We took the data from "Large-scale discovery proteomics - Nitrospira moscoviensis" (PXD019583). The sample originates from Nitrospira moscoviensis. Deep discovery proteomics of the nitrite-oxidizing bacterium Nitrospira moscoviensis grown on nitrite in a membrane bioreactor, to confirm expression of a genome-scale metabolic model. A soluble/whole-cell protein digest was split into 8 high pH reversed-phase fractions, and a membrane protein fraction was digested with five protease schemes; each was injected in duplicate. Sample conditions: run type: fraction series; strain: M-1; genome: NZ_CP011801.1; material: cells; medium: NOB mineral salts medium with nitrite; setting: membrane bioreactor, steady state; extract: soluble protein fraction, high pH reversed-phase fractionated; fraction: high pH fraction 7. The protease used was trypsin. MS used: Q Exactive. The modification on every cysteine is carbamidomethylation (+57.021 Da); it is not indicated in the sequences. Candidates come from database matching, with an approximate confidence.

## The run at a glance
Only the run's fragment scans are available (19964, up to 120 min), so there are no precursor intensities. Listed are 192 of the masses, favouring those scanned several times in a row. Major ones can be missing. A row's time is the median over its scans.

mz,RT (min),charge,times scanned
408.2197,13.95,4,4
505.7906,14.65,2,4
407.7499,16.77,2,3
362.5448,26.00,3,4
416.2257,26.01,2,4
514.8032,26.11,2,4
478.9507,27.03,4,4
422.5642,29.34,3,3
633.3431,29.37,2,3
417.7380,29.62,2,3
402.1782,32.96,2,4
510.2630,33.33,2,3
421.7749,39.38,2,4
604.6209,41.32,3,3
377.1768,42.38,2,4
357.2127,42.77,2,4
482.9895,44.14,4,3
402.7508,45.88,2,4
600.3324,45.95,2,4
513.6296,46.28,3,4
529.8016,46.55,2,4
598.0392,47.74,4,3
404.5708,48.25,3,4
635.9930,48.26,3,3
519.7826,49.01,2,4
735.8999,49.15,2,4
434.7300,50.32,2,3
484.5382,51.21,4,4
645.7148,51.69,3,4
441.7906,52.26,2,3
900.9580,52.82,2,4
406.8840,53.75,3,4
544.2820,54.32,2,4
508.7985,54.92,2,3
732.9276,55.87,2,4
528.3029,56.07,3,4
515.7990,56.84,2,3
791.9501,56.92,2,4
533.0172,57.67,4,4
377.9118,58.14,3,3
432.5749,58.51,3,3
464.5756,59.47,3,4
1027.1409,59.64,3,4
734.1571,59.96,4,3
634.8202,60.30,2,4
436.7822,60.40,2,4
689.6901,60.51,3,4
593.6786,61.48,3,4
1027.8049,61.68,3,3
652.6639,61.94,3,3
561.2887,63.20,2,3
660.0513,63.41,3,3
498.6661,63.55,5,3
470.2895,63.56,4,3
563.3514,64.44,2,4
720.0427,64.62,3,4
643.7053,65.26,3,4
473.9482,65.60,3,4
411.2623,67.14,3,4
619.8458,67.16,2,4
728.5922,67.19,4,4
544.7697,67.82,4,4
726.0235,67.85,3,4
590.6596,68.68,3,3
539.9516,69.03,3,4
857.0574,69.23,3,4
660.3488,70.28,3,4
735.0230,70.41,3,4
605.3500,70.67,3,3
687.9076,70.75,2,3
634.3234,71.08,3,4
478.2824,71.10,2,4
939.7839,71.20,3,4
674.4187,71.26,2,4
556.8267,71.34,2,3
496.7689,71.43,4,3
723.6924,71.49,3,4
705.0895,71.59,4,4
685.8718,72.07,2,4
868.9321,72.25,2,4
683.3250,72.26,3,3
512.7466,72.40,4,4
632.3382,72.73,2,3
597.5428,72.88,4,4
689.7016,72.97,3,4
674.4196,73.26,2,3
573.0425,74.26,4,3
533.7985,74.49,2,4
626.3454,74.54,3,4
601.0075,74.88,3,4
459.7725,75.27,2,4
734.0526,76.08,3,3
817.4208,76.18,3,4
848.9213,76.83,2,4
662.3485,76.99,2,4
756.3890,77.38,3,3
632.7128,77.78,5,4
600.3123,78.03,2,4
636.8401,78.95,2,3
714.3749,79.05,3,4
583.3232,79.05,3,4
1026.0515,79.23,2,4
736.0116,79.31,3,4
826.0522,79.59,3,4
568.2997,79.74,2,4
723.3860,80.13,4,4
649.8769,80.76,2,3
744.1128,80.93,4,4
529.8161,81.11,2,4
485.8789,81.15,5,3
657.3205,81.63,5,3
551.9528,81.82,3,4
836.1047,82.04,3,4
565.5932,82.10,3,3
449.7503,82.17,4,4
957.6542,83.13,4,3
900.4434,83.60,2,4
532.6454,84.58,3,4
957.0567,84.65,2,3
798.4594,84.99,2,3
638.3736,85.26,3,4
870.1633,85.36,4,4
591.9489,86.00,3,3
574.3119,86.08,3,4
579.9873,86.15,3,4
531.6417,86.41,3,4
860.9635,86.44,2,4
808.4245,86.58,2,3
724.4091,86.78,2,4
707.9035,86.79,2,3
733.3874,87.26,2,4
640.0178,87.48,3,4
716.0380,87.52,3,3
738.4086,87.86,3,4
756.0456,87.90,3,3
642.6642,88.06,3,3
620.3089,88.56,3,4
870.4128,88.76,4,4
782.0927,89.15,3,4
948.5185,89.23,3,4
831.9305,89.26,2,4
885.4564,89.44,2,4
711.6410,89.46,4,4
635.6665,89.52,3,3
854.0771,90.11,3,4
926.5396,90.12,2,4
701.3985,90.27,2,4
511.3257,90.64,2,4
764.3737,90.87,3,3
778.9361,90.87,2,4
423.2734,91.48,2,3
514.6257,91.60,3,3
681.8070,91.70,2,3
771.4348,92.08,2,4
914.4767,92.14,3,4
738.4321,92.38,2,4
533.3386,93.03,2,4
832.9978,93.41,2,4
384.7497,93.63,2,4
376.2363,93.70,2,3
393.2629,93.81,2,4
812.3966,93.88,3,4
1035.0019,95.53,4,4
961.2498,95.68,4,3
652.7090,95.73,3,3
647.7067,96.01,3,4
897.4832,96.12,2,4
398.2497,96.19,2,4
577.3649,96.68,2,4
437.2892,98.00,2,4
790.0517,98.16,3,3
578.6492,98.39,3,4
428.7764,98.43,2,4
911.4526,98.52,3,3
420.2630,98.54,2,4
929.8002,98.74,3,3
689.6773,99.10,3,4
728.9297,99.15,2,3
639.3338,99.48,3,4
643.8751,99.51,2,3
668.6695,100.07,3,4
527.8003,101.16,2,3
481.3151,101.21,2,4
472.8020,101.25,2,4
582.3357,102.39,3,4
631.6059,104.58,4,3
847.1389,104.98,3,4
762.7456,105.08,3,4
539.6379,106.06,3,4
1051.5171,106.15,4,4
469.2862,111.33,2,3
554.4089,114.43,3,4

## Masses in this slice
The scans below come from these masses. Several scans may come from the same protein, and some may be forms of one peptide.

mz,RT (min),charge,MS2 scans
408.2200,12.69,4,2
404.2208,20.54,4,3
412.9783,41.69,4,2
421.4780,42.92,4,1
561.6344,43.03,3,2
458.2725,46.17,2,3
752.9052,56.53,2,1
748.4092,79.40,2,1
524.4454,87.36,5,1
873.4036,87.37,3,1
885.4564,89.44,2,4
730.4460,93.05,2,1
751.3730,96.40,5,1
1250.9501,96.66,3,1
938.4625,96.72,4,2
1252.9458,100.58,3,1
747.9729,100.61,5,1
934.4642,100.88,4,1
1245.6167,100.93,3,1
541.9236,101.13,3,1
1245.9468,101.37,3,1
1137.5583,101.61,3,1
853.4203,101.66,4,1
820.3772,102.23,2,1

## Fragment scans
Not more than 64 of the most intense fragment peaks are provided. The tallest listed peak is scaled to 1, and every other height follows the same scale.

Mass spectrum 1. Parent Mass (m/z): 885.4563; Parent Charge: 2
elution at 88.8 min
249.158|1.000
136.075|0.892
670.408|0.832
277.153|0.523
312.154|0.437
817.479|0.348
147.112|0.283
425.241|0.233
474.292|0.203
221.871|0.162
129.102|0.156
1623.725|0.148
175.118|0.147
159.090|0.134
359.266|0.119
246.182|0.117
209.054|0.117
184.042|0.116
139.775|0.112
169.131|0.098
Fragment matches: 147.112 (y1) | 246.182 (y2) | 359.266 (y3) | 474.292 (y4) | 670.408 (y6) | 817.479 (y7) | 277.153 (b2) | 129.102 (y1-H2O) | 249.158 (a2) | 312.154 (int PVD) | 425.241 (int PVDI) | 136.075 (immonium Y)
Potential peptides:
1. YLFGTNEQFPVDIVK (0.99)

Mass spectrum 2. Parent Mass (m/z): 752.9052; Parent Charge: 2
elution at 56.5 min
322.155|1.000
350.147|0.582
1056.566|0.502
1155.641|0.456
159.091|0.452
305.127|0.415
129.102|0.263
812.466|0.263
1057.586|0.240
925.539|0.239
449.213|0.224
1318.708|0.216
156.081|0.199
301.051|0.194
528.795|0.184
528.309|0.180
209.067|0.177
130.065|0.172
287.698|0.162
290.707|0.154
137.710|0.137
Fragment matches: 528.309 (y5) | 812.466 (y7) | 925.539 (y8) | 1056.566 (y9) | 528.795 (y9^2+) | 1155.641 (y10) | 1318.708 (y11) | 350.147 (b2) | 449.213 (b3) | 129.102 (y1-H2O) | 322.155 (a2) | 159.091 (immonium W)
Potential peptides:
1. WYVMIQRPLGNK (0.99)

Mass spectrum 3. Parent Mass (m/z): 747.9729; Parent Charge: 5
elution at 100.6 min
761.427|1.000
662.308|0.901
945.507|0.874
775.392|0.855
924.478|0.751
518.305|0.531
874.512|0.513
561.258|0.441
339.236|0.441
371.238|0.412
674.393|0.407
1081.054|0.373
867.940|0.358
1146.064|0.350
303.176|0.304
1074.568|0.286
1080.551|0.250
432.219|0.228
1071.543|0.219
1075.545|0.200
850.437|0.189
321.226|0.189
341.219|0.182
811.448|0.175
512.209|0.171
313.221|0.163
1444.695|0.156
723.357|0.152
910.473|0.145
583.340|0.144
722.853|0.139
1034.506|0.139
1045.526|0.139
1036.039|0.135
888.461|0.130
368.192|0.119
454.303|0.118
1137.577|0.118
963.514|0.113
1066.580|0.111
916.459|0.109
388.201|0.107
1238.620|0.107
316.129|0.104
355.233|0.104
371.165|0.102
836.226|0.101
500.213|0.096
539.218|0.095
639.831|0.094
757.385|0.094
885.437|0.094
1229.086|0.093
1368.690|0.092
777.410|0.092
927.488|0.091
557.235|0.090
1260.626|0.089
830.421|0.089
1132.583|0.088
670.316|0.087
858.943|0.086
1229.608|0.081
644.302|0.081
Fragment matches: 303.176 (y2) | 432.219 (y3) | 561.258 (y4) | 662.308 (y5) | 775.392 (y6) | 388.201 (y6^2+) | 888.461 (y7) | 945.507 (y8) | 1260.626 (y10) | 1444.695 (y12) | 722.853 (y12^2+) | 339.236 (b3) | 850.437 (b8) | 963.514 (b9) | 867.940 (b16^2+) | 924.478 (b17^2+) | 1080.551 (b21^2+) | 1146.064 (b22^2+) | 644.302 (y5-H2O) | 757.385 (y6-H2O) | 927.488 (y8-H2O) | 321.226 (b3-H2O) | 830.421 (b15-H2O^2+) | 858.943 (b16-H2O^2+) | 1036.039 (b20-H2O^2+) | 1071.543 (b21-H2O^2+) | 1137.577 (b22-NH3^2+) | 1229.608 (b24-NH3^2+) | 316.129 (int WE) | 500.213 (int PSWE) | 512.209 (int PGQND) | 557.235 (int PSWEG) | 670.316 (int PSWEGI) | 723.357 (y12^2+ isotope) | 1081.054 (b21^2+ isotope)
Potential peptides:
1. KPIPGQNDLFETVTHGLPGSAMPSWEGILTEEQR picked at isotope +1 (0.90)

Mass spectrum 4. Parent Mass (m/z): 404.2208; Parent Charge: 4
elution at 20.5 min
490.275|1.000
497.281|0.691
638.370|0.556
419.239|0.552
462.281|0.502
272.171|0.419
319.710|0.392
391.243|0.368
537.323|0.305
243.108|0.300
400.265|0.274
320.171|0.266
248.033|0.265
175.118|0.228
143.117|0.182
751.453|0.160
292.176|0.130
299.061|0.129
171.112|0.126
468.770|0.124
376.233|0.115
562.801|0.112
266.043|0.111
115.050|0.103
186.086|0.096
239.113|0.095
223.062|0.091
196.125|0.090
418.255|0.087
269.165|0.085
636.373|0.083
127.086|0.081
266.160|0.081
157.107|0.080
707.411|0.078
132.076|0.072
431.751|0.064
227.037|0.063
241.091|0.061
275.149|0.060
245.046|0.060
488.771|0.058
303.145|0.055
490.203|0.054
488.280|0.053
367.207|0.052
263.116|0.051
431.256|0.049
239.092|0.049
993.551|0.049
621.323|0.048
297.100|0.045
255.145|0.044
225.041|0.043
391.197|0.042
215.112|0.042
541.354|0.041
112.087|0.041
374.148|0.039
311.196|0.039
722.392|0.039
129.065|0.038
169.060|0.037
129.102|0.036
Fragment matches: 175.118 (y1) | 272.171 (y2) | 400.265 (y3) | 537.323 (y4) | 269.165 (y4^2+) | 638.370 (y5) | 751.453 (y6) | 376.233 (y6^2+) | 468.770 (y8^2+) | 993.551 (y9) | 497.281 (y9^2+) | 562.801 (y10^2+) | 320.171 (b2) | 419.239 (b3) | 490.275 (b4) | 157.107 (y1-H2O) | 255.145 (y2-NH3) | 431.256 (y7-H2O^2+) | 431.751 (y7-NH3^2+) | 488.280 (y9-H2O^2+) | 488.771 (y9-NH3^2+) | 303.145 (b2-NH3) | 292.176 (a2) | 391.243 (a3) | 462.281 (a4) | 115.050 (int GG) | 143.117 (int VA-CO) | 171.112 (int VA) | 186.086 (int GQ) | 239.113 (int TH) | 243.108 (int GGQ) | 266.160 (int HK) | 367.207 (int THK) | 374.148 (int MGGQ) | 112.087 (immonium R-NH3)
Potential peptides:
1. RYVAMGGQITHKPR (0.99)

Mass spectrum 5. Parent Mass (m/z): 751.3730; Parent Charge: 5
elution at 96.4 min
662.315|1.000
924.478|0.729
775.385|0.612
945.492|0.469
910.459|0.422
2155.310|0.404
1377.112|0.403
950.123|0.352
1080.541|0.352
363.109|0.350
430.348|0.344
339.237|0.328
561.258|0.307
Fragment matches: 561.258 (y4) | 775.385 (y6) | 945.492 (y8) | 339.237 (b3) | 924.478 (b17^2+) | 1080.541 (b21^2+)
Potential peptides:
1. KPIPGQNDLFETVTHGLPGSAM[Oxidation]PSWEGILTEEQR picked at isotope +2 (0.55)
2. KPIPGQNDLFETVTHGLPGSAMPSW[Oxidation]EGILTEEQR picked at isotope +2 (0.05)
3. none of these (0.40)
Localization is not certain.

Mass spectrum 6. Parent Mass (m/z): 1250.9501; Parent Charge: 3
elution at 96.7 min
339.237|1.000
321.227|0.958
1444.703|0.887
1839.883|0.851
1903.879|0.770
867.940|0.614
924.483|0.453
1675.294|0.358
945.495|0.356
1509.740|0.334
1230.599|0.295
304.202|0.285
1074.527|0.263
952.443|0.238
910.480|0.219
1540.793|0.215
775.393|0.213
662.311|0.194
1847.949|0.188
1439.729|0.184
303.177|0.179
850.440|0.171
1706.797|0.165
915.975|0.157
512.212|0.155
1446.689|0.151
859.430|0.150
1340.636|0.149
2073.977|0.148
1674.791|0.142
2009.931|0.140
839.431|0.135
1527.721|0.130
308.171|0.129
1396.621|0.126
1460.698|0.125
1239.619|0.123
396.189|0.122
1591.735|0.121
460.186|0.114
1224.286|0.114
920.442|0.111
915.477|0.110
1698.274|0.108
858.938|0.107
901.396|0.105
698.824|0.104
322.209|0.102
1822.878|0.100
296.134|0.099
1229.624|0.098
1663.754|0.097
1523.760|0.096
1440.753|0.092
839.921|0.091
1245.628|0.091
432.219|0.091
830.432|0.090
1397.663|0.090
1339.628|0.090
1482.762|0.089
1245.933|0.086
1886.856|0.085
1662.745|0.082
Fragment matches: 303.177 (y2) | 432.219 (y3) | 662.311 (y5) | 775.393 (y6) | 945.495 (y8) | 1444.703 (y12) | 1591.735 (y13) | 1903.879 (y17) | 952.443 (y17^2+) | 2073.977 (y19) | 1706.797 (y31^2+) | 339.237 (b3) | 850.440 (b8) | 1540.793 (b14) | 839.431 (b15^2+) | 867.940 (b16^2+) | 1847.949 (b17) | 924.483 (b17^2+) | 1839.883 (y17-CH4SO) | 1886.856 (y17-NH3) | 920.442 (y17-CH4SO^2+) | 1698.274 (y31-NH3^2+) | 321.227 (b3-H2O) | 322.209 (b3-NH3) | 1523.760 (b14-NH3) | 830.432 (b15-H2O^2+) | 858.938 (b16-H2O^2+) | 859.430 (b16-NH3^2+) | 915.477 (b17-H2O^2+) | 915.975 (b17-NH3^2+) | 296.134 (int THG) | 308.171 (int HGL) | 460.186 (int PGSAM[Oxidation]) | 512.212 (int PGQND)
Potential peptides:
1. KPIPGQNDLFETVTHGLPGSAM[Oxidation]PSWEGILTEEQR (0.90)

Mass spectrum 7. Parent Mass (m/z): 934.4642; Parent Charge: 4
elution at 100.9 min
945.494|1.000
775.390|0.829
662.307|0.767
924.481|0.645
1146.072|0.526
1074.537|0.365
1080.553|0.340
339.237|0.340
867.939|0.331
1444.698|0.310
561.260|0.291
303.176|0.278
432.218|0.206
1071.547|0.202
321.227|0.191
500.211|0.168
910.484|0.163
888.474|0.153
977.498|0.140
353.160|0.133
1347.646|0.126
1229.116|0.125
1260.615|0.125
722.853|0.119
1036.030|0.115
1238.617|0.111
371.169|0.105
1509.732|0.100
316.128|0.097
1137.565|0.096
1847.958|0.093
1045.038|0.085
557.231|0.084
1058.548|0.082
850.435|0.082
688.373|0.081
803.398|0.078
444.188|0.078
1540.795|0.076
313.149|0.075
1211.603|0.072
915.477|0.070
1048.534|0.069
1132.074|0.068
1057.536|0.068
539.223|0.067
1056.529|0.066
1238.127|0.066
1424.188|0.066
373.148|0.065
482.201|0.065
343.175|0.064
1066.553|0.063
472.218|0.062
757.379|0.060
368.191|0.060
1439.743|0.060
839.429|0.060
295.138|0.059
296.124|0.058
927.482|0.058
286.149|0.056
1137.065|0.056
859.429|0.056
Compared with scan 6, the neutral mass is about 16.00 Da lighter. The peaks in common include scan 6's b17, b17^2+, y2, y3, y5, y6, y8 and y12.
Fragment matches: 303.176 (y2) | 432.218 (y3) | 561.260 (y4) | 662.307 (y5) | 775.390 (y6) | 888.474 (y7) | 945.494 (y8) | 1074.537 (y9) | 1260.615 (y10) | 1347.646 (y11) | 1444.698 (y12) | 722.853 (y12^2+) | 339.237 (b3) | 850.435 (b8) | 1439.743 (b13) | 1540.795 (b14) | 839.429 (b15^2+) | 867.939 (b16^2+) | 1847.958 (b17) | 924.481 (b17^2+) | 1045.038 (b20^2+) | 1080.553 (b21^2+) | 1146.072 (b22^2+) | 1424.188 (b27^2+) | 286.149 (y2-NH3) | 757.379 (y6-H2O) | 927.482 (y8-H2O) | 1056.529 (y9-H2O) | 321.227 (b3-H2O) | 859.429 (b16-NH3^2+) | 915.477 (b17-H2O^2+) | 1036.030 (b20-H2O^2+) | 1071.547 (b21-H2O^2+) | 1137.065 (b22-H2O^2+) | 1137.565 (b22-NH3^2+) | 1229.116 (b24-H2O^2+) | 313.149 (int PGSA) | 316.128 (int WE) | 353.160 (int PSW-H2O) | 371.169 (int PSW) | 373.148 (int WEG) | 444.188 (int PGSAM) | 500.211 (int PSWE) | 557.231 (int PSWEG) | 1057.536 (y9-H2O isotope) | 1058.548 (y9-H2O 2nd isotope)
Potential peptides:
1. KPIPGQNDLFETVTHGLPGSAMPSWEGILTEEQR (0.99)

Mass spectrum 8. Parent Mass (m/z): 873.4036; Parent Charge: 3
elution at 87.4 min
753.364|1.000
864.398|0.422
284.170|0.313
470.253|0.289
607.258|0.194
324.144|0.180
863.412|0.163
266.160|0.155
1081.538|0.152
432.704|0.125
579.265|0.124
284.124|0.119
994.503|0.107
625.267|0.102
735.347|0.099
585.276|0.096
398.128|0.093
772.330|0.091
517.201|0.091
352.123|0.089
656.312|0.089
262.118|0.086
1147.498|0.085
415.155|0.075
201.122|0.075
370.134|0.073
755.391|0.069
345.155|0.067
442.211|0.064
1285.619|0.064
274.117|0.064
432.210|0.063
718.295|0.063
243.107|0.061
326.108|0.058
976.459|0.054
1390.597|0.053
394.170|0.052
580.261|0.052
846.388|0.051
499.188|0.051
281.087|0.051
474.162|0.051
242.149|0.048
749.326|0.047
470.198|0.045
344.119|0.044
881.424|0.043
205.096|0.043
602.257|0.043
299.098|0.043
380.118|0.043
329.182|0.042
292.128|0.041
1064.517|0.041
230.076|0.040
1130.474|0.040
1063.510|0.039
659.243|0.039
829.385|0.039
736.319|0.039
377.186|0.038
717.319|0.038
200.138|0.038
Fragment matches: 284.170 (y2) | 470.253 (y3) | 585.276 (y4) | 656.312 (y5) | 753.364 (y6) | 377.186 (y6^2+) | 881.424 (y7) | 994.503 (y8) | 1081.538 (y9) | 1285.619 (y11) | 230.076 (b3) | 344.119 (b4) | 415.155 (b5) | 1147.498 (b11) | 1390.597 (b13) | 266.160 (y2-H2O) | 735.347 (y6-H2O) | 863.412 (y7-H2O) | 864.398 (y7-NH3) | 432.210 (y7-H2O^2+) | 432.704 (y7-NH3^2+) | 1064.517 (y9-NH3) | 326.108 (b4-H2O) | 398.128 (b5-NH3) | 659.243 (b7-NH3) | 772.330 (b8-NH3) | 1130.474 (b11-NH3) | 201.122 (int SI) | 205.096 (int GF) | 242.149 (int IQ) | 243.107 (int GNA) | 262.118 (int FN) | 274.117 (int GFS-H2O) | 284.124 (int PAD) | 292.128 (int GFS) | 324.144 (int WH) | 329.182 (int SIQ) | 470.198 (int PADW) | 474.162 (int DDWG) | 607.258 (int PADWH)
Potential peptides:
1. GDGNAFNLKDDWGFSIQPADWHK (0.99)

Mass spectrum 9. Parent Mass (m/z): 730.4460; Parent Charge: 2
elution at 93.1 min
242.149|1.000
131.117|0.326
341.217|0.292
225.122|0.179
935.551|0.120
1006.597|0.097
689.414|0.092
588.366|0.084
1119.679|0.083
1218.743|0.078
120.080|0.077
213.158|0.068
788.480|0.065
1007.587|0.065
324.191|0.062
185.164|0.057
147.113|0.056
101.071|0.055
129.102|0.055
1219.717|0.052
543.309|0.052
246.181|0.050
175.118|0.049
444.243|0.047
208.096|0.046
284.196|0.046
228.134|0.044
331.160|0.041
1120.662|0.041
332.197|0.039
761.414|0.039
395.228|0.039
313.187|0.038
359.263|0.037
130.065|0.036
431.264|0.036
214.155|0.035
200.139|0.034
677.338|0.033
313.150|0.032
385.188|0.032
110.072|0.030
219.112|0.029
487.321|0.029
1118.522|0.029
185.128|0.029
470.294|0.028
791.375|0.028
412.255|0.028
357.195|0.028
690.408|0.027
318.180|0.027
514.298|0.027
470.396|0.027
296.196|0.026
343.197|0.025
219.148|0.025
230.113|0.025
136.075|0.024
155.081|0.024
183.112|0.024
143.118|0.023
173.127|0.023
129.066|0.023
Fragment matches: 147.113 (y1) | 246.181 (y2) | 359.263 (y3) | 487.321 (y4) | 588.366 (y5) | 689.414 (y6) | 788.480 (y7) | 935.551 (y8) | 1006.597 (y9) | 1119.679 (y10) | 1218.743 (y11) | 242.149 (b2) | 341.217 (b3) | 129.102 (y1-H2O) | 470.294 (y4-NH3) | 225.122 (b2-NH3) | 324.191 (b3-NH3) | 214.155 (a2) | 185.128 (int LA) | 185.164 (int VL-CO) | 200.139 (int QV-CO) | 213.158 (int VL) | 219.112 (int AF) | 228.134 (int QV) | 230.113 (int TQ) | 284.196 (int VLA) | 313.150 (int TTQ-H2O) | 318.180 (int AFV) | 331.160 (int TTQ) | 332.197 (int LAF) | 343.197 (int TQL) | 412.255 (int QVLA) | 431.264 (int VLAF) | 444.243 (int TTQL) | 101.071 (immonium Q) | 120.080 (immonium F)
Potential peptides:
1. LQVLAFVTTQLVK (0.99)

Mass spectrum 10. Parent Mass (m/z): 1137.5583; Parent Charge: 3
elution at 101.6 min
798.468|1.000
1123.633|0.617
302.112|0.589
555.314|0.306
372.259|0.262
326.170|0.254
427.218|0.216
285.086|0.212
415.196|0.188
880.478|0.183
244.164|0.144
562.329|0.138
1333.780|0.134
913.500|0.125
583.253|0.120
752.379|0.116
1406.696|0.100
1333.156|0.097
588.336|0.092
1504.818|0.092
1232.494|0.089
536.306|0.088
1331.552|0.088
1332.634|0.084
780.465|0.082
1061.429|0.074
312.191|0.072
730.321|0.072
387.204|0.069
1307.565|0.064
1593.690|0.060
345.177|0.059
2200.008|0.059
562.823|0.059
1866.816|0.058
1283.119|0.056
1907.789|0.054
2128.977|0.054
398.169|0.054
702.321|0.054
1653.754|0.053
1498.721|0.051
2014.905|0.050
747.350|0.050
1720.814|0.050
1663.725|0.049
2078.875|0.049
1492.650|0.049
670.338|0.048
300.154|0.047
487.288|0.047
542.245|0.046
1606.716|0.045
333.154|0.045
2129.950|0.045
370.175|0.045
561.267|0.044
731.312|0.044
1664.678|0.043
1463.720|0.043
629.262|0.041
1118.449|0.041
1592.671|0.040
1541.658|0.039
Fragment matches: 244.164 (y2) | 372.259 (y3) | 487.288 (y4) | 588.336 (y5) | 798.468 (y7) | 913.500 (y8) | 1123.633 (y10) | 562.329 (y10^2+) | 1333.780 (y12) | 1504.818 (y14) | 1283.119 (y23^2+) | 1498.721 (y27^2+) | 302.112 (b2) | 415.196 (b3) | 747.350 (b6) | 780.465 (y7-H2O) | 583.253 (b5-NH3) | 730.321 (b6-NH3) | 387.204 (a3) | 300.154 (int DIA) | 312.191 (int PLT) | 326.170 (int PID) | 333.154 (int ANF) | 345.177 (int TDK) | 427.218 (int DPLT) | 536.306 (int PLPID) | 555.314 (int PLTDK)
Potential peptides:
1. WDIANFVNSLCERDADGNPLPIDPLTDKPK (0.90)

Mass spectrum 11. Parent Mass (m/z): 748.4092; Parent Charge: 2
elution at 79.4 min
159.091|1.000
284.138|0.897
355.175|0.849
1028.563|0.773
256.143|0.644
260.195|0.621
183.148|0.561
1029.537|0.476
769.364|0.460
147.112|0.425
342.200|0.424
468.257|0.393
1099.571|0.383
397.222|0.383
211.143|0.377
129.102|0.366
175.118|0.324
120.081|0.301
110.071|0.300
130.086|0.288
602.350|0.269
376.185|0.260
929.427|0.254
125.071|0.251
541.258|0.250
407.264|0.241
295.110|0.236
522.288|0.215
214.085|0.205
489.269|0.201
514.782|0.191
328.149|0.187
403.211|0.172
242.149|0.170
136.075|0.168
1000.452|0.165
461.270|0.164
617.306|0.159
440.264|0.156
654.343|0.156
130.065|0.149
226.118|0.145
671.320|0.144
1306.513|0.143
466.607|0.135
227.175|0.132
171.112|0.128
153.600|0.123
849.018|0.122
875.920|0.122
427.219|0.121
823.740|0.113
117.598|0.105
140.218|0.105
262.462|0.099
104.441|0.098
Fragment matches: 147.112 (y1) | 260.195 (y2) | 602.350 (y5) | 1028.563 (y9) | 514.782 (y9^2+) | 211.143 (b2) | 397.222 (b3) | 468.257 (b4) | 129.102 (y1-H2O) | 130.086 (y1-NH3) | 183.148 (a2) | 440.264 (a4) | 328.149 (int PTE) | 342.200 (int IDI) | 355.175 (int PWA) | 427.219 (int PTEV) | 541.258 (int PTEVN) | 654.343 (int PTEVNI) | 159.091 (immonium W)
Potential peptides:
1. LPWAPTEVNIDIK (0.99)

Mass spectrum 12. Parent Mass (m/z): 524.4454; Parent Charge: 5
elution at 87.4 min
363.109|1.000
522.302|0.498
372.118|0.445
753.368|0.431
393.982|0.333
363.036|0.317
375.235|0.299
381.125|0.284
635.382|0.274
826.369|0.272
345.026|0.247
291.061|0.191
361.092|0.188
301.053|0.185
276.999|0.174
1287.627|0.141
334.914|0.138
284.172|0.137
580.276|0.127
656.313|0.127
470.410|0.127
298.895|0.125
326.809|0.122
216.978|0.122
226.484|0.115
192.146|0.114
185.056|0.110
The same neutral mass as scan 8, at another charge and at about the same time. Shared peaks include scan 8's y2, y5 and y6.
Fragment matches: 284.172 (y2) | 656.313 (y5) | 753.368 (y6)
Potential peptides:
1. GDGNAFNLKDDWGFSIQPADWHK (0.60)
2. none of these (0.40)

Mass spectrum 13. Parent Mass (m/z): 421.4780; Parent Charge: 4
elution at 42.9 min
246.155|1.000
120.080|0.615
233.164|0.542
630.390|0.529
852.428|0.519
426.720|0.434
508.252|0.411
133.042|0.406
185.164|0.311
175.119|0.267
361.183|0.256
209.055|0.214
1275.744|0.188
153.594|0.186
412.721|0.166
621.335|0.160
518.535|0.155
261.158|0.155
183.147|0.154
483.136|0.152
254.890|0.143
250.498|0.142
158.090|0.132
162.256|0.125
Fragment matches: 175.119 (y1) | 246.155 (y2) | 361.183 (y3) | 508.252 (y4) | 621.335 (y5) | 852.428 (b8) | 426.720 (b8^2+) | 158.090 (y1-NH3) | 233.164 (int LF-CO) | 261.158 (int LF) | 120.080 (immonium F)
Potential peptides:
1. IRHTASGELPLFDAR (0.90)

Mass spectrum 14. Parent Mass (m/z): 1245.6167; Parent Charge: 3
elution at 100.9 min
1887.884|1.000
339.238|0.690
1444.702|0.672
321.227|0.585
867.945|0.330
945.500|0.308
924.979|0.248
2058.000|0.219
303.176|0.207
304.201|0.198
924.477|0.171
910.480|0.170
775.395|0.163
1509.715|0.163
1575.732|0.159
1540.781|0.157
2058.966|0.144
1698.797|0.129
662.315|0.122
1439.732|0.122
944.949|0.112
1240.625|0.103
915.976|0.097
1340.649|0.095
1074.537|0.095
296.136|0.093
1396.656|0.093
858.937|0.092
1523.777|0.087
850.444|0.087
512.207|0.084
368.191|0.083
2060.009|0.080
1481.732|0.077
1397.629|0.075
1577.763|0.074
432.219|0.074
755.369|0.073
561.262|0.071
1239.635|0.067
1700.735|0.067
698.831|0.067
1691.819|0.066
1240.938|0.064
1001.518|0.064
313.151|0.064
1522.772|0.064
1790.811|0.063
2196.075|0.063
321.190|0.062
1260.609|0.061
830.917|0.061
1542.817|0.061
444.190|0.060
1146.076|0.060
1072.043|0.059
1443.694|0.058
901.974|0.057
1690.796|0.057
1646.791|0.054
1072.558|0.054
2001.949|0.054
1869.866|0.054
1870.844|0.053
Same neutral mass as scan 7, at another charge and at about the same time. Recurring here: that scan's y3, y4, y5, y6, y8, y9, y10 and y12.
Fragment matches: 303.176 (y2) | 432.219 (y3) | 561.262 (y4) | 662.315 (y5) | 775.395 (y6) | 945.500 (y8) | 1074.537 (y9) | 1260.609 (y10) | 1444.702 (y12) | 1575.732 (y13) | 1646.791 (y14) | 1790.811 (y16) | 1887.884 (y17) | 2058.000 (y19) | 1698.797 (y31^2+) | 339.238 (b3) | 850.444 (b8) | 1239.635 (b11) | 1439.732 (b13) | 1540.781 (b14) | 867.945 (b16^2+) | 924.477 (b17^2+) | 1001.518 (b19^2+) | 1146.076 (b22^2+) | 1869.866 (y17-H2O) | 1870.844 (y17-NH3) | 321.227 (b3-H2O) | 1522.772 (b14-H2O) | 1523.777 (b14-NH3) | 830.917 (b15-NH3^2+) | 858.937 (b16-H2O^2+) | 915.976 (b17-NH3^2+) | 1072.043 (b21-NH3^2+) | 296.136 (int THG) | 313.151 (int PGSA) | 444.190 (int PGSAM) | 512.207 (int PGQND) | 924.979 (b17^2+ isotope)
Potential peptides:
1. KPIPGQNDLFETVTHGLPGSAMPSWEGILTEEQR (0.99)

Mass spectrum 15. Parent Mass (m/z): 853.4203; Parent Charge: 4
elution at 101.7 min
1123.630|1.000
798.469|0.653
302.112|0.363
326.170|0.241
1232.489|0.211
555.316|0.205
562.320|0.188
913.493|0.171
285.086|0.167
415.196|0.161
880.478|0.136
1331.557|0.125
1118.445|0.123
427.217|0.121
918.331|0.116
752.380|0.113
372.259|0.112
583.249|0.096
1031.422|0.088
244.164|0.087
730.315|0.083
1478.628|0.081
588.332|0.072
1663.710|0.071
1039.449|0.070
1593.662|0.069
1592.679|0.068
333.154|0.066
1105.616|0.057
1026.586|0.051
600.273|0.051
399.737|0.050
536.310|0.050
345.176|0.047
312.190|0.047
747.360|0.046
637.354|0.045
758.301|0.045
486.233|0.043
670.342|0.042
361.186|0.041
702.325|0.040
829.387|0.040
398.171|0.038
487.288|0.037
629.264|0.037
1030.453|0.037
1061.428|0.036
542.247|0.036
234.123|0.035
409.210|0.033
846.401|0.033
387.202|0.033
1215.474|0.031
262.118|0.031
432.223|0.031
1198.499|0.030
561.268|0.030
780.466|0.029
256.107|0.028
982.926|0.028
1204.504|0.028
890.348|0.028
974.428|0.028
Same neutral mass as scan 10, in a different charge state and at about the same time. Shared peaks include that scan's y2, y3, y4, y5, y7, y8, y10 and y10^2+.
Fragment matches: 244.164 (y2) | 372.259 (y3) | 487.288 (y4) | 588.332 (y5) | 798.469 (y7) | 399.737 (y7^2+) | 913.493 (y8) | 1026.586 (y9) | 1123.630 (y10) | 562.320 (y10^2+) | 302.112 (b2) | 415.196 (b3) | 486.233 (b4) | 600.273 (b5) | 846.401 (b7) | 1039.449 (b18^2+) | 780.466 (y7-H2O) | 1105.616 (y10-H2O) | 583.249 (b5-NH3) | 730.315 (b6-NH3) | 829.387 (b7-NH3) | 1030.453 (b9-NH3) | 387.202 (a3) | 234.123 (int NF-CO) | 262.118 (int NF) | 312.190 (int PLT) | 326.170 (int PID) | 333.154 (int ANF) | 345.176 (int TDK) | 361.186 (int NFV) | 427.217 (int DPLT) | 432.223 (int ANFV) | 637.354 (int PIDPLT)
Potential peptides:
1. WDIANFVNSLCERDADGNPLPIDPLTDKPK (0.99)

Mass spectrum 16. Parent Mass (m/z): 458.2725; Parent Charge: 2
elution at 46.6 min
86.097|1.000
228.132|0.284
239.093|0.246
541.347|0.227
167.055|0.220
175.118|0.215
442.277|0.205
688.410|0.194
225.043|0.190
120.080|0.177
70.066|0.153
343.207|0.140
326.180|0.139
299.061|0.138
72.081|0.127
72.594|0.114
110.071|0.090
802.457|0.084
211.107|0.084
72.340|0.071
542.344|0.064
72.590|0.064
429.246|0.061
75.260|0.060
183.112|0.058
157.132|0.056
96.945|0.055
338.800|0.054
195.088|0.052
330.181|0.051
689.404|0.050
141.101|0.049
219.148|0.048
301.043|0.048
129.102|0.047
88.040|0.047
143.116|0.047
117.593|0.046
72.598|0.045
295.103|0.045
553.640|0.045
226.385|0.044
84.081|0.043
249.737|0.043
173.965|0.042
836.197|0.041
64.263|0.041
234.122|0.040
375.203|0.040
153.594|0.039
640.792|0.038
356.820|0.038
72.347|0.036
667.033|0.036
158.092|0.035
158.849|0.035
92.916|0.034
Fragment matches: 175.118 (y1) | 343.207 (y3) | 442.277 (y4) | 541.347 (y5) | 688.410 (y6) | 802.457 (y7) | 228.132 (b2) | 375.203 (b3) | 158.092 (y1-NH3) | 326.180 (y3-NH3) | 211.107 (b2-NH3) | 70.066 (immonium P) | 72.081 (immonium V) | 86.097 (immonium L/I) | 120.080 (immonium F)
Potential peptides:
1. INFVVPAR (0.99)

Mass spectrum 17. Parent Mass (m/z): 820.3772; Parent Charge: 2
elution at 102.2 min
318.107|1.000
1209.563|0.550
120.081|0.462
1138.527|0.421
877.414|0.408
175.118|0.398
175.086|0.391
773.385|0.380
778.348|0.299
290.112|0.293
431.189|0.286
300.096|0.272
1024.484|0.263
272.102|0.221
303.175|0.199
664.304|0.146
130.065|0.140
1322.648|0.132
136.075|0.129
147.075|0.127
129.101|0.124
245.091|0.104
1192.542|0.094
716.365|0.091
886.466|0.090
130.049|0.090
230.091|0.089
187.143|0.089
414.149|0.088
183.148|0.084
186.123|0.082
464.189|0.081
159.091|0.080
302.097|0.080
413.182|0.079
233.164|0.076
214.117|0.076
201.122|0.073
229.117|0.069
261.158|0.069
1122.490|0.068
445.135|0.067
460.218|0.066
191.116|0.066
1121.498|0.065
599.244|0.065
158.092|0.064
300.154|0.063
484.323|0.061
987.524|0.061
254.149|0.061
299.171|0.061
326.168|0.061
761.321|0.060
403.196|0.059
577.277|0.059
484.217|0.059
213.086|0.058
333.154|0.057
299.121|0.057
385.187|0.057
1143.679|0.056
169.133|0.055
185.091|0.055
Fragment matches: 175.118 (y1) | 464.189 (y3) | 577.277 (y4) | 664.304 (y5) | 778.348 (y6) | 877.414 (y7) | 1024.484 (y8) | 1138.527 (y9) | 1209.563 (y10) | 1322.648 (y11) | 318.107 (b2) | 431.189 (b3) | 158.092 (y1-NH3) | 761.321 (y6-NH3) | 1121.498 (y9-NH3) | 1192.542 (y10-NH3) | 300.096 (b2-H2O) | 413.182 (b3-H2O) | 484.217 (b4-H2O) | 599.244 (b5-NH3) | 175.086 (a1) | 290.112 (a2) | 403.196 (a3) | 186.123 (int VN-CO) | 201.122 (int SL) | 214.117 (int VN) | 229.117 (int DI) | 299.171 (int IAN) | 300.154 (int DIA) | 333.154 (int ANF) | 120.081 (immonium F) | 159.091 (immonium W)
Potential peptides:
1. W[Oxidation]DIANFVNSLCER (0.75)
2. none of these (0.25)

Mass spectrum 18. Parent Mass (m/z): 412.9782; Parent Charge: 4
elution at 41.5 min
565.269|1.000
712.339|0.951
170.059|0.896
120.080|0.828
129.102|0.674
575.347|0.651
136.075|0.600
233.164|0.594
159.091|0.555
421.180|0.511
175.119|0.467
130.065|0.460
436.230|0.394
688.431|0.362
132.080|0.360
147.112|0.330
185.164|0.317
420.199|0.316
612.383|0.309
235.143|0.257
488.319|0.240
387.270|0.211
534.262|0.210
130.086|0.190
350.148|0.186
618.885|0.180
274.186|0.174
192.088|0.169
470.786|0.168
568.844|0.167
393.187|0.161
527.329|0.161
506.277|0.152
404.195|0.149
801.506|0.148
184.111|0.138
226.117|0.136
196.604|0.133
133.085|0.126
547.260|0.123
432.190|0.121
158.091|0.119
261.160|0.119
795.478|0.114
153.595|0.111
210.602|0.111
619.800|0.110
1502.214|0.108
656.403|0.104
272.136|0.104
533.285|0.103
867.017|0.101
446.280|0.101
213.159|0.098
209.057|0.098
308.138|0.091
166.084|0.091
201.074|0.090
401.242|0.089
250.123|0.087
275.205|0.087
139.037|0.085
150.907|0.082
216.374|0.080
Fragment matches: 147.112 (y1) | 275.205 (y2) | 656.403 (y6) | 470.786 (y8^2+) | 527.329 (y9^2+) | 350.148 (b2) | 129.102 (y1-H2O) | 130.086 (y1-NH3) | 795.478 (y7-NH3) | 136.075 (immonium Y) | 159.091 (immonium W)
Potential peptides:
1. WYVM[Oxidation]IQRPLGNKK (0.99)

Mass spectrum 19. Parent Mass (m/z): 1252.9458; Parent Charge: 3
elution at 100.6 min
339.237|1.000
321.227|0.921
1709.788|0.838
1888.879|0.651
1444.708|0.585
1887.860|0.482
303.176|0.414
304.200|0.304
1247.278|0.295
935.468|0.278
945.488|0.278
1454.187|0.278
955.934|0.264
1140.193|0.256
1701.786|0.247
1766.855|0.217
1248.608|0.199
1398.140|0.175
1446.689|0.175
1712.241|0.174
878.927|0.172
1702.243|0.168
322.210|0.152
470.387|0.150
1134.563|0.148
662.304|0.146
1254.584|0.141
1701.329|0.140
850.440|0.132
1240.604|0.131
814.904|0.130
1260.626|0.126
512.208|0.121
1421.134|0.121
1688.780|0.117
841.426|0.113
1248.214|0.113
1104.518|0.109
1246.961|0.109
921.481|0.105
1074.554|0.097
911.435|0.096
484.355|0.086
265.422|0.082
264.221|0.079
Fragment matches: 303.176 (y2) | 662.304 (y5) | 945.488 (y8) | 1074.554 (y9) | 1260.626 (y10) | 1444.708 (y12) | 1887.860 (y17) | 1248.608 (y23^2+) | 1454.187 (y26^2+) | 1709.788 (y31^2+) | 1140.193 (y31^3+) | 339.237 (b3) | 850.440 (b8) | 878.927 (b16^2+) | 935.468 (b17^2+) | 814.904 (y14-H2O^2+) | 321.227 (b3-H2O) | 322.210 (b3-NH3) | 841.426 (b15-H2O^2+) | 1240.604 (b24-NH3^2+) | 1398.140 (b26-NH3^2+) | 1246.961 (precursor-H2O^3+) | 1247.278 (precursor-NH3^3+) | 512.208 (int PGQND) | 1888.879 (y17 isotope)
Potential peptides:
1. KPIPGQNDLFETVTHGLPGSAMPSWEGILTEEQR with a sodium ion in place of a proton (+21.982 Da); the site is not settled (0.40)
2. none of these (0.60)

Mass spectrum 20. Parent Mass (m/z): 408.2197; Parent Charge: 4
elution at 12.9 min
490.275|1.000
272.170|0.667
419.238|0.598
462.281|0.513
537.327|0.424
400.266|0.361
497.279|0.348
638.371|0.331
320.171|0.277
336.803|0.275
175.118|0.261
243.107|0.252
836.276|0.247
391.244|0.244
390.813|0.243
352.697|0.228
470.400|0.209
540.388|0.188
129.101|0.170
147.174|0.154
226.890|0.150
Against scan 4, this peptide measures about 16.00 Da heavier. The peaks in common include scan 4's b3, b4, y1, y2, y3, y4, y5 and y9^2+.
Fragment matches: 175.118 (y1) | 272.170 (y2) | 400.266 (y3) | 537.327 (y4) | 638.371 (y5) | 497.279 (y9^2+) | 320.171 (b2) | 419.238 (b3) | 490.275 (b4) | 391.244 (a3) | 462.281 (a4) | 243.107 (int GGQ)
Potential peptides:
1. RYVAM[Oxidation]GGQITHKPR (0.99)

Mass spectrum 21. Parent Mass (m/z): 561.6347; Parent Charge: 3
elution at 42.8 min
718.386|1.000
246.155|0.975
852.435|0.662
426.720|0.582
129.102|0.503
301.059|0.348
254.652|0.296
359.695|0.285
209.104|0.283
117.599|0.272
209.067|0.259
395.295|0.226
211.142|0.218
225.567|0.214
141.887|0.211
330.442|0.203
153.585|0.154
The same neutral mass as scan 13, in a different charge state and at about the same time. Recurring here: that scan's b8, b8^2+ and y2.
Fragment matches: 246.155 (y2) | 718.386 (y6) | 359.695 (y6^2+) | 254.652 (b4^2+) | 852.435 (b8) | 426.720 (b8^2+) | 211.142 (int LP)
Potential peptides:
1. IRHTASGELPLFDAR (0.90)

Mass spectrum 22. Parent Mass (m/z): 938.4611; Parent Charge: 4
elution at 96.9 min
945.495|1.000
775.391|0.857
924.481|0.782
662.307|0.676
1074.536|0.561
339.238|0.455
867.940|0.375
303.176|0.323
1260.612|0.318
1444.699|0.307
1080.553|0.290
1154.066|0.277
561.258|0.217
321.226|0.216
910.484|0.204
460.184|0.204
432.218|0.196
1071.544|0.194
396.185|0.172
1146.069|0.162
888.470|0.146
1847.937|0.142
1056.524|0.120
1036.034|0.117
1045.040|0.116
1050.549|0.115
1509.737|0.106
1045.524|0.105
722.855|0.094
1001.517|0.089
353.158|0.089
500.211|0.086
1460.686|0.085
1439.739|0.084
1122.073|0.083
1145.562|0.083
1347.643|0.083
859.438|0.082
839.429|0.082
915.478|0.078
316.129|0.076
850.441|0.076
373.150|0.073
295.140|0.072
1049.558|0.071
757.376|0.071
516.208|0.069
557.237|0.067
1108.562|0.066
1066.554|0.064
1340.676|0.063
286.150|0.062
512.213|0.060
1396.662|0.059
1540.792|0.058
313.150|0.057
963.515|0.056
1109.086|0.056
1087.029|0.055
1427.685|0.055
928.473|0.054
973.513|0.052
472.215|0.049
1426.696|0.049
Same neutral mass as scan 6, in a different charge state and at about the same time. The peaks in common include that scan's b16^2+, b17^2+, y2, y3, y5, y6, y8 and y12.
Fragment matches: 303.176 (y2) | 432.218 (y3) | 561.258 (y4) | 662.307 (y5) | 775.391 (y6) | 888.470 (y7) | 945.495 (y8) | 1074.536 (y9) | 1260.612 (y10) | 1347.643 (y11) | 1444.699 (y12) | 722.855 (y12^2+) | 339.238 (b3) | 850.441 (b8) | 963.515 (b9) | 1340.676 (b12) | 1439.739 (b13) | 1540.792 (b14) | 839.429 (b15^2+) | 867.940 (b16^2+) | 924.481 (b17^2+) | 1001.517 (b19^2+) | 1045.040 (b20^2+) | 1080.553 (b21^2+) | 1154.066 (b22^2+) | 286.150 (y2-NH3) | 757.376 (y6-H2O) | 928.473 (y8-NH3) | 1056.524 (y9-H2O) | 1426.696 (y12-H2O) | 1427.685 (y12-NH3) | 321.226 (b3-H2O) | 915.478 (b17-H2O^2+) | 1036.034 (b20-H2O^2+) | 1071.544 (b21-H2O^2+) | 1145.562 (b22-NH3^2+) | 313.150 (int PGSA) | 316.129 (int WE) | 373.150 (int WEG) | 460.184 (int PGSAM[Oxidation]) | 500.211 (int PSWE) | 557.237 (int PGSAM[Oxidation]P) | 1146.069 (b22-NH3^2+ isotope)
Potential peptides:
1. KPIPGQNDLFETVTHGLPGSAM[Oxidation]PSWEGILTEEQR (0.99)

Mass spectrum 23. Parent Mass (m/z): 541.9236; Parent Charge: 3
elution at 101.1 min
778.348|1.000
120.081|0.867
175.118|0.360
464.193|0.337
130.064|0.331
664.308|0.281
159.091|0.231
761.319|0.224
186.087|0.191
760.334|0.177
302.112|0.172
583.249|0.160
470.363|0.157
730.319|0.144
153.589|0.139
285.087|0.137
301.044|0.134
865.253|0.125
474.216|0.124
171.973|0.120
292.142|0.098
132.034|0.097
Fragment matches: 175.118 (y1) | 464.193 (y3) | 664.308 (y5) | 778.348 (y6) | 302.112 (b2) | 760.334 (y6-H2O) | 761.319 (y6-NH3) | 583.249 (b5-NH3) | 730.319 (b6-NH3) | 186.087 (int AN) | 120.081 (immonium F) | 159.091 (immonium W)
Potential peptides:
1. WDIANFVNSLCER (0.90)

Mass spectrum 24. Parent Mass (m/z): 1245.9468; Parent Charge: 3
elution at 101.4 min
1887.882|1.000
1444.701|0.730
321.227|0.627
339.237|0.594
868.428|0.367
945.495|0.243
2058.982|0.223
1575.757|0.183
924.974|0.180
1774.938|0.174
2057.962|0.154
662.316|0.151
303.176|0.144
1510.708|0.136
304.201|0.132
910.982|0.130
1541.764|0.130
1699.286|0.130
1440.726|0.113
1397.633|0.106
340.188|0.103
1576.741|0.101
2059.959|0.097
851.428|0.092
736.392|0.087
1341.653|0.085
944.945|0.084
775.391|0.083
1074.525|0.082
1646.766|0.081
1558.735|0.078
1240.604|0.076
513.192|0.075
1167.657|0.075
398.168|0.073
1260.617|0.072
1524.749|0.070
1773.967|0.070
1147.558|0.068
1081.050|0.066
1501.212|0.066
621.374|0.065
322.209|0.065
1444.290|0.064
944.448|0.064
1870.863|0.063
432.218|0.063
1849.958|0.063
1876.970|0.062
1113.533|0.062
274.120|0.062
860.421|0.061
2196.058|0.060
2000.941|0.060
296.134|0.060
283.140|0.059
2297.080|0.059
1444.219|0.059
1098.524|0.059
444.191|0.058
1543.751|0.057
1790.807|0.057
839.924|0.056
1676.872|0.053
Compared with scan 14, this peptide measures about 0.99 Da heavier. Recurring here: scan 14's y9, y10, y12, y13, y14, y16, y17 and y19. Shifted by that mass, divided by the ion's charge: that scan's b8 to 851.428, b11 to 1240.604, b13 to 1440.726, b14 to 1541.764, b16^2+ to 868.428.
Fragment matches: 303.176 (y2) | 432.218 (y3) | 662.316 (y5) | 775.391 (y6) | 945.495 (y8) | 1074.525 (y9) | 1260.617 (y10) | 1444.701 (y12) | 1575.757 (y13) | 1646.766 (y14) | 1790.807 (y16) | 1887.882 (y17) | 944.448 (y17^2+) | 2000.941 (y18) | 2057.962 (y19) | 1699.286 (y31^2+) | 339.237 (b3) | 621.374 (b6) | 736.392 (b7) | 851.428 (b8) | 1240.604 (b11) | 1341.653 (b12) | 1440.726 (b13) | 1541.764 (b14) | 839.924 (b15^2+) | 868.428 (b16^2+) | 924.974 (b17^2+) | 1081.050 (b21^2+) | 1558.735 (y13-NH3) | 1870.863 (y17-NH3) | 321.227 (b3-H2O) | 322.209 (b3-NH3) | 1524.749 (b14-NH3) | 283.140 (int PGQ) | 296.134 (int THG) | 398.168 (int PGQN[Deamidated]) | 444.191 (int PGSAM) | 513.192 (int PGQN[Deamidated]D) | 944.945 (y17^2+ isotope) | 2058.982 (y19 isotope)
Potential peptides:
1. KPIPGQN[Deamidated]DLFETVTHGLPGSAMPSWEGILTEEQR (0.90)

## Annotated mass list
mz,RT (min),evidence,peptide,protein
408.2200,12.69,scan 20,RYVAM[Oxidation]GGQITHKPR,"Putative Nitrite oxidoreductase, cytochrome c containing membrane subunit (A0A0K2GHE3)"
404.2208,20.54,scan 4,RYVAMGGQITHKPR,"Putative Nitrite oxidoreductase, cytochrome c containing membrane subunit (A0A0K2GHE3)"
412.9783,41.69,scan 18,WYVM[Oxidation]IQRPLGNKK,"Putative Nitrite oxidoreductase, cytochrome c containing membrane subunit (A0A0K2GHE3)"
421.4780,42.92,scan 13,IRHTASGELPLFDAR,"Putative Nitrite oxidoreductase, cytochrome c containing membrane subunit (A0A0K2GHE3)"
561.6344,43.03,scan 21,IRHTASGELPLFDAR,"Putative Nitrite oxidoreductase, cytochrome c containing membrane subunit (A0A0K2GHE3)"
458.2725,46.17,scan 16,INFVVPAR,"Putative Nitrite oxidoreductase, cytochrome c containing membrane subunit (A0A0K2GHE3)"
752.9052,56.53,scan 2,WYVMIQRPLGNK,"Putative Nitrite oxidoreductase, cytochrome c containing membrane subunit (A0A0K2GHE3)"
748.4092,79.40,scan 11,LPWAPTEVNIDIK,"Putative Nitrite oxidoreductase, cytochrome c containing membrane subunit (A0A0K2GHE3)"
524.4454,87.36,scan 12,GDGNAFNLKDDWGFSIQPADWHK (uncertain),"Putative Nitrite oxidoreductase, cytochrome c containing membrane subunit (A0A0K2GHE3), if the peptide is right"
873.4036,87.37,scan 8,GDGNAFNLKDDWGFSIQPADWHK,"Putative Nitrite oxidoreductase, cytochrome c containing membrane subunit (A0A0K2GHE3)"
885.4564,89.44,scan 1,YLFGTNEQFPVDIVK,"Putative Nitrite oxidoreductase, cytochrome c containing membrane subunit (A0A0K2GHE3)"
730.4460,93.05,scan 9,LQVLAFVTTQLVK,"Putative Nitrite oxidoreductase, cytochrome c containing membrane subunit (A0A0K2GHE3)"
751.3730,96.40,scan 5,KPIPGQNDLFETVTHGLPGSAM[Oxidation]PSWEGILTEEQR picked at isotope +2 (uncertain),"Putative Nitrite oxidoreductase, cytochrome c containing membrane subunit (A0A0K2GHE3), if the peptide is right"
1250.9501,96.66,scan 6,KPIPGQNDLFETVTHGLPGSAM[Oxidation]PSWEGILTEEQR,"Putative Nitrite oxidoreductase, cytochrome c containing membrane subunit (A0A0K2GHE3)"
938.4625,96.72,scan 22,KPIPGQNDLFETVTHGLPGSAM[Oxidation]PSWEGILTEEQR,"Putative Nitrite oxidoreductase, cytochrome c containing membrane subunit (A0A0K2GHE3)"
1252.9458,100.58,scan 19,"KPIPGQNDLFETVTHGLPGSAMPSWEGILTEEQR plus a sodium ion in place of a proton (+21.982 Da), site not determined (only a guess)","Putative Nitrite oxidoreductase, cytochrome c containing membrane subunit (A0A0K2GHE3), if the peptide is right"
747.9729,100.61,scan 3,KPIPGQNDLFETVTHGLPGSAMPSWEGILTEEQR picked at isotope +1,"Putative Nitrite oxidoreductase, cytochrome c containing membrane subunit (A0A0K2GHE3)"
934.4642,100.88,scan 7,KPIPGQNDLFETVTHGLPGSAMPSWEGILTEEQR,"Putative Nitrite oxidoreductase, cytochrome c containing membrane subunit (A0A0K2GHE3)"
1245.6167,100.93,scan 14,KPIPGQNDLFETVTHGLPGSAMPSWEGILTEEQR,"Putative Nitrite oxidoreductase, cytochrome c containing membrane subunit (A0A0K2GHE3)"
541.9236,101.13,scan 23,WDIANFVNSLCER,"Putative Nitrite oxidoreductase, cytochrome c containing membrane subunit (A0A0K2GHE3)"
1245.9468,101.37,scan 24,KPIPGQN[Deamidated]DLFETVTHGLPGSAMPSWEGILTEEQR,"Putative Nitrite oxidoreductase, cytochrome c containing membrane subunit (A0A0K2GHE3)"
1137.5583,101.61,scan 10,WDIANFVNSLCERDADGNPLPIDPLTDKPK,"Putative Nitrite oxidoreductase, cytochrome c containing membrane subunit (A0A0K2GHE3)"
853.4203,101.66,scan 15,WDIANFVNSLCERDADGNPLPIDPLTDKPK,"Putative Nitrite oxidoreductase, cytochrome c containing membrane subunit (A0A0K2GHE3)"
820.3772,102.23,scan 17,W[Oxidation]DIANFVNSLCER (uncertain),"Putative Nitrite oxidoreductase, cytochrome c containing membrane subunit (A0A0K2GHE3), if the peptide is right"

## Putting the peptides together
- Scans 1, 2, 3, 4, 6, 7, 8, 9, 10, 11, 13, 14, 15, 16, 18, 20, 21, 22, 23 and 24: 12 peptides of Putative Nitrite oxidoreductase, cytochrome c containing membrane subunit (NITMOv2_3640, A0A0K2GHE3). These scans cover residues 97-158, 210-232, 275-312, 333-346, 384-396, 441-455 and 496-508 of its 591 residues. Scans 5, 12, 17 and 19 may belong here too.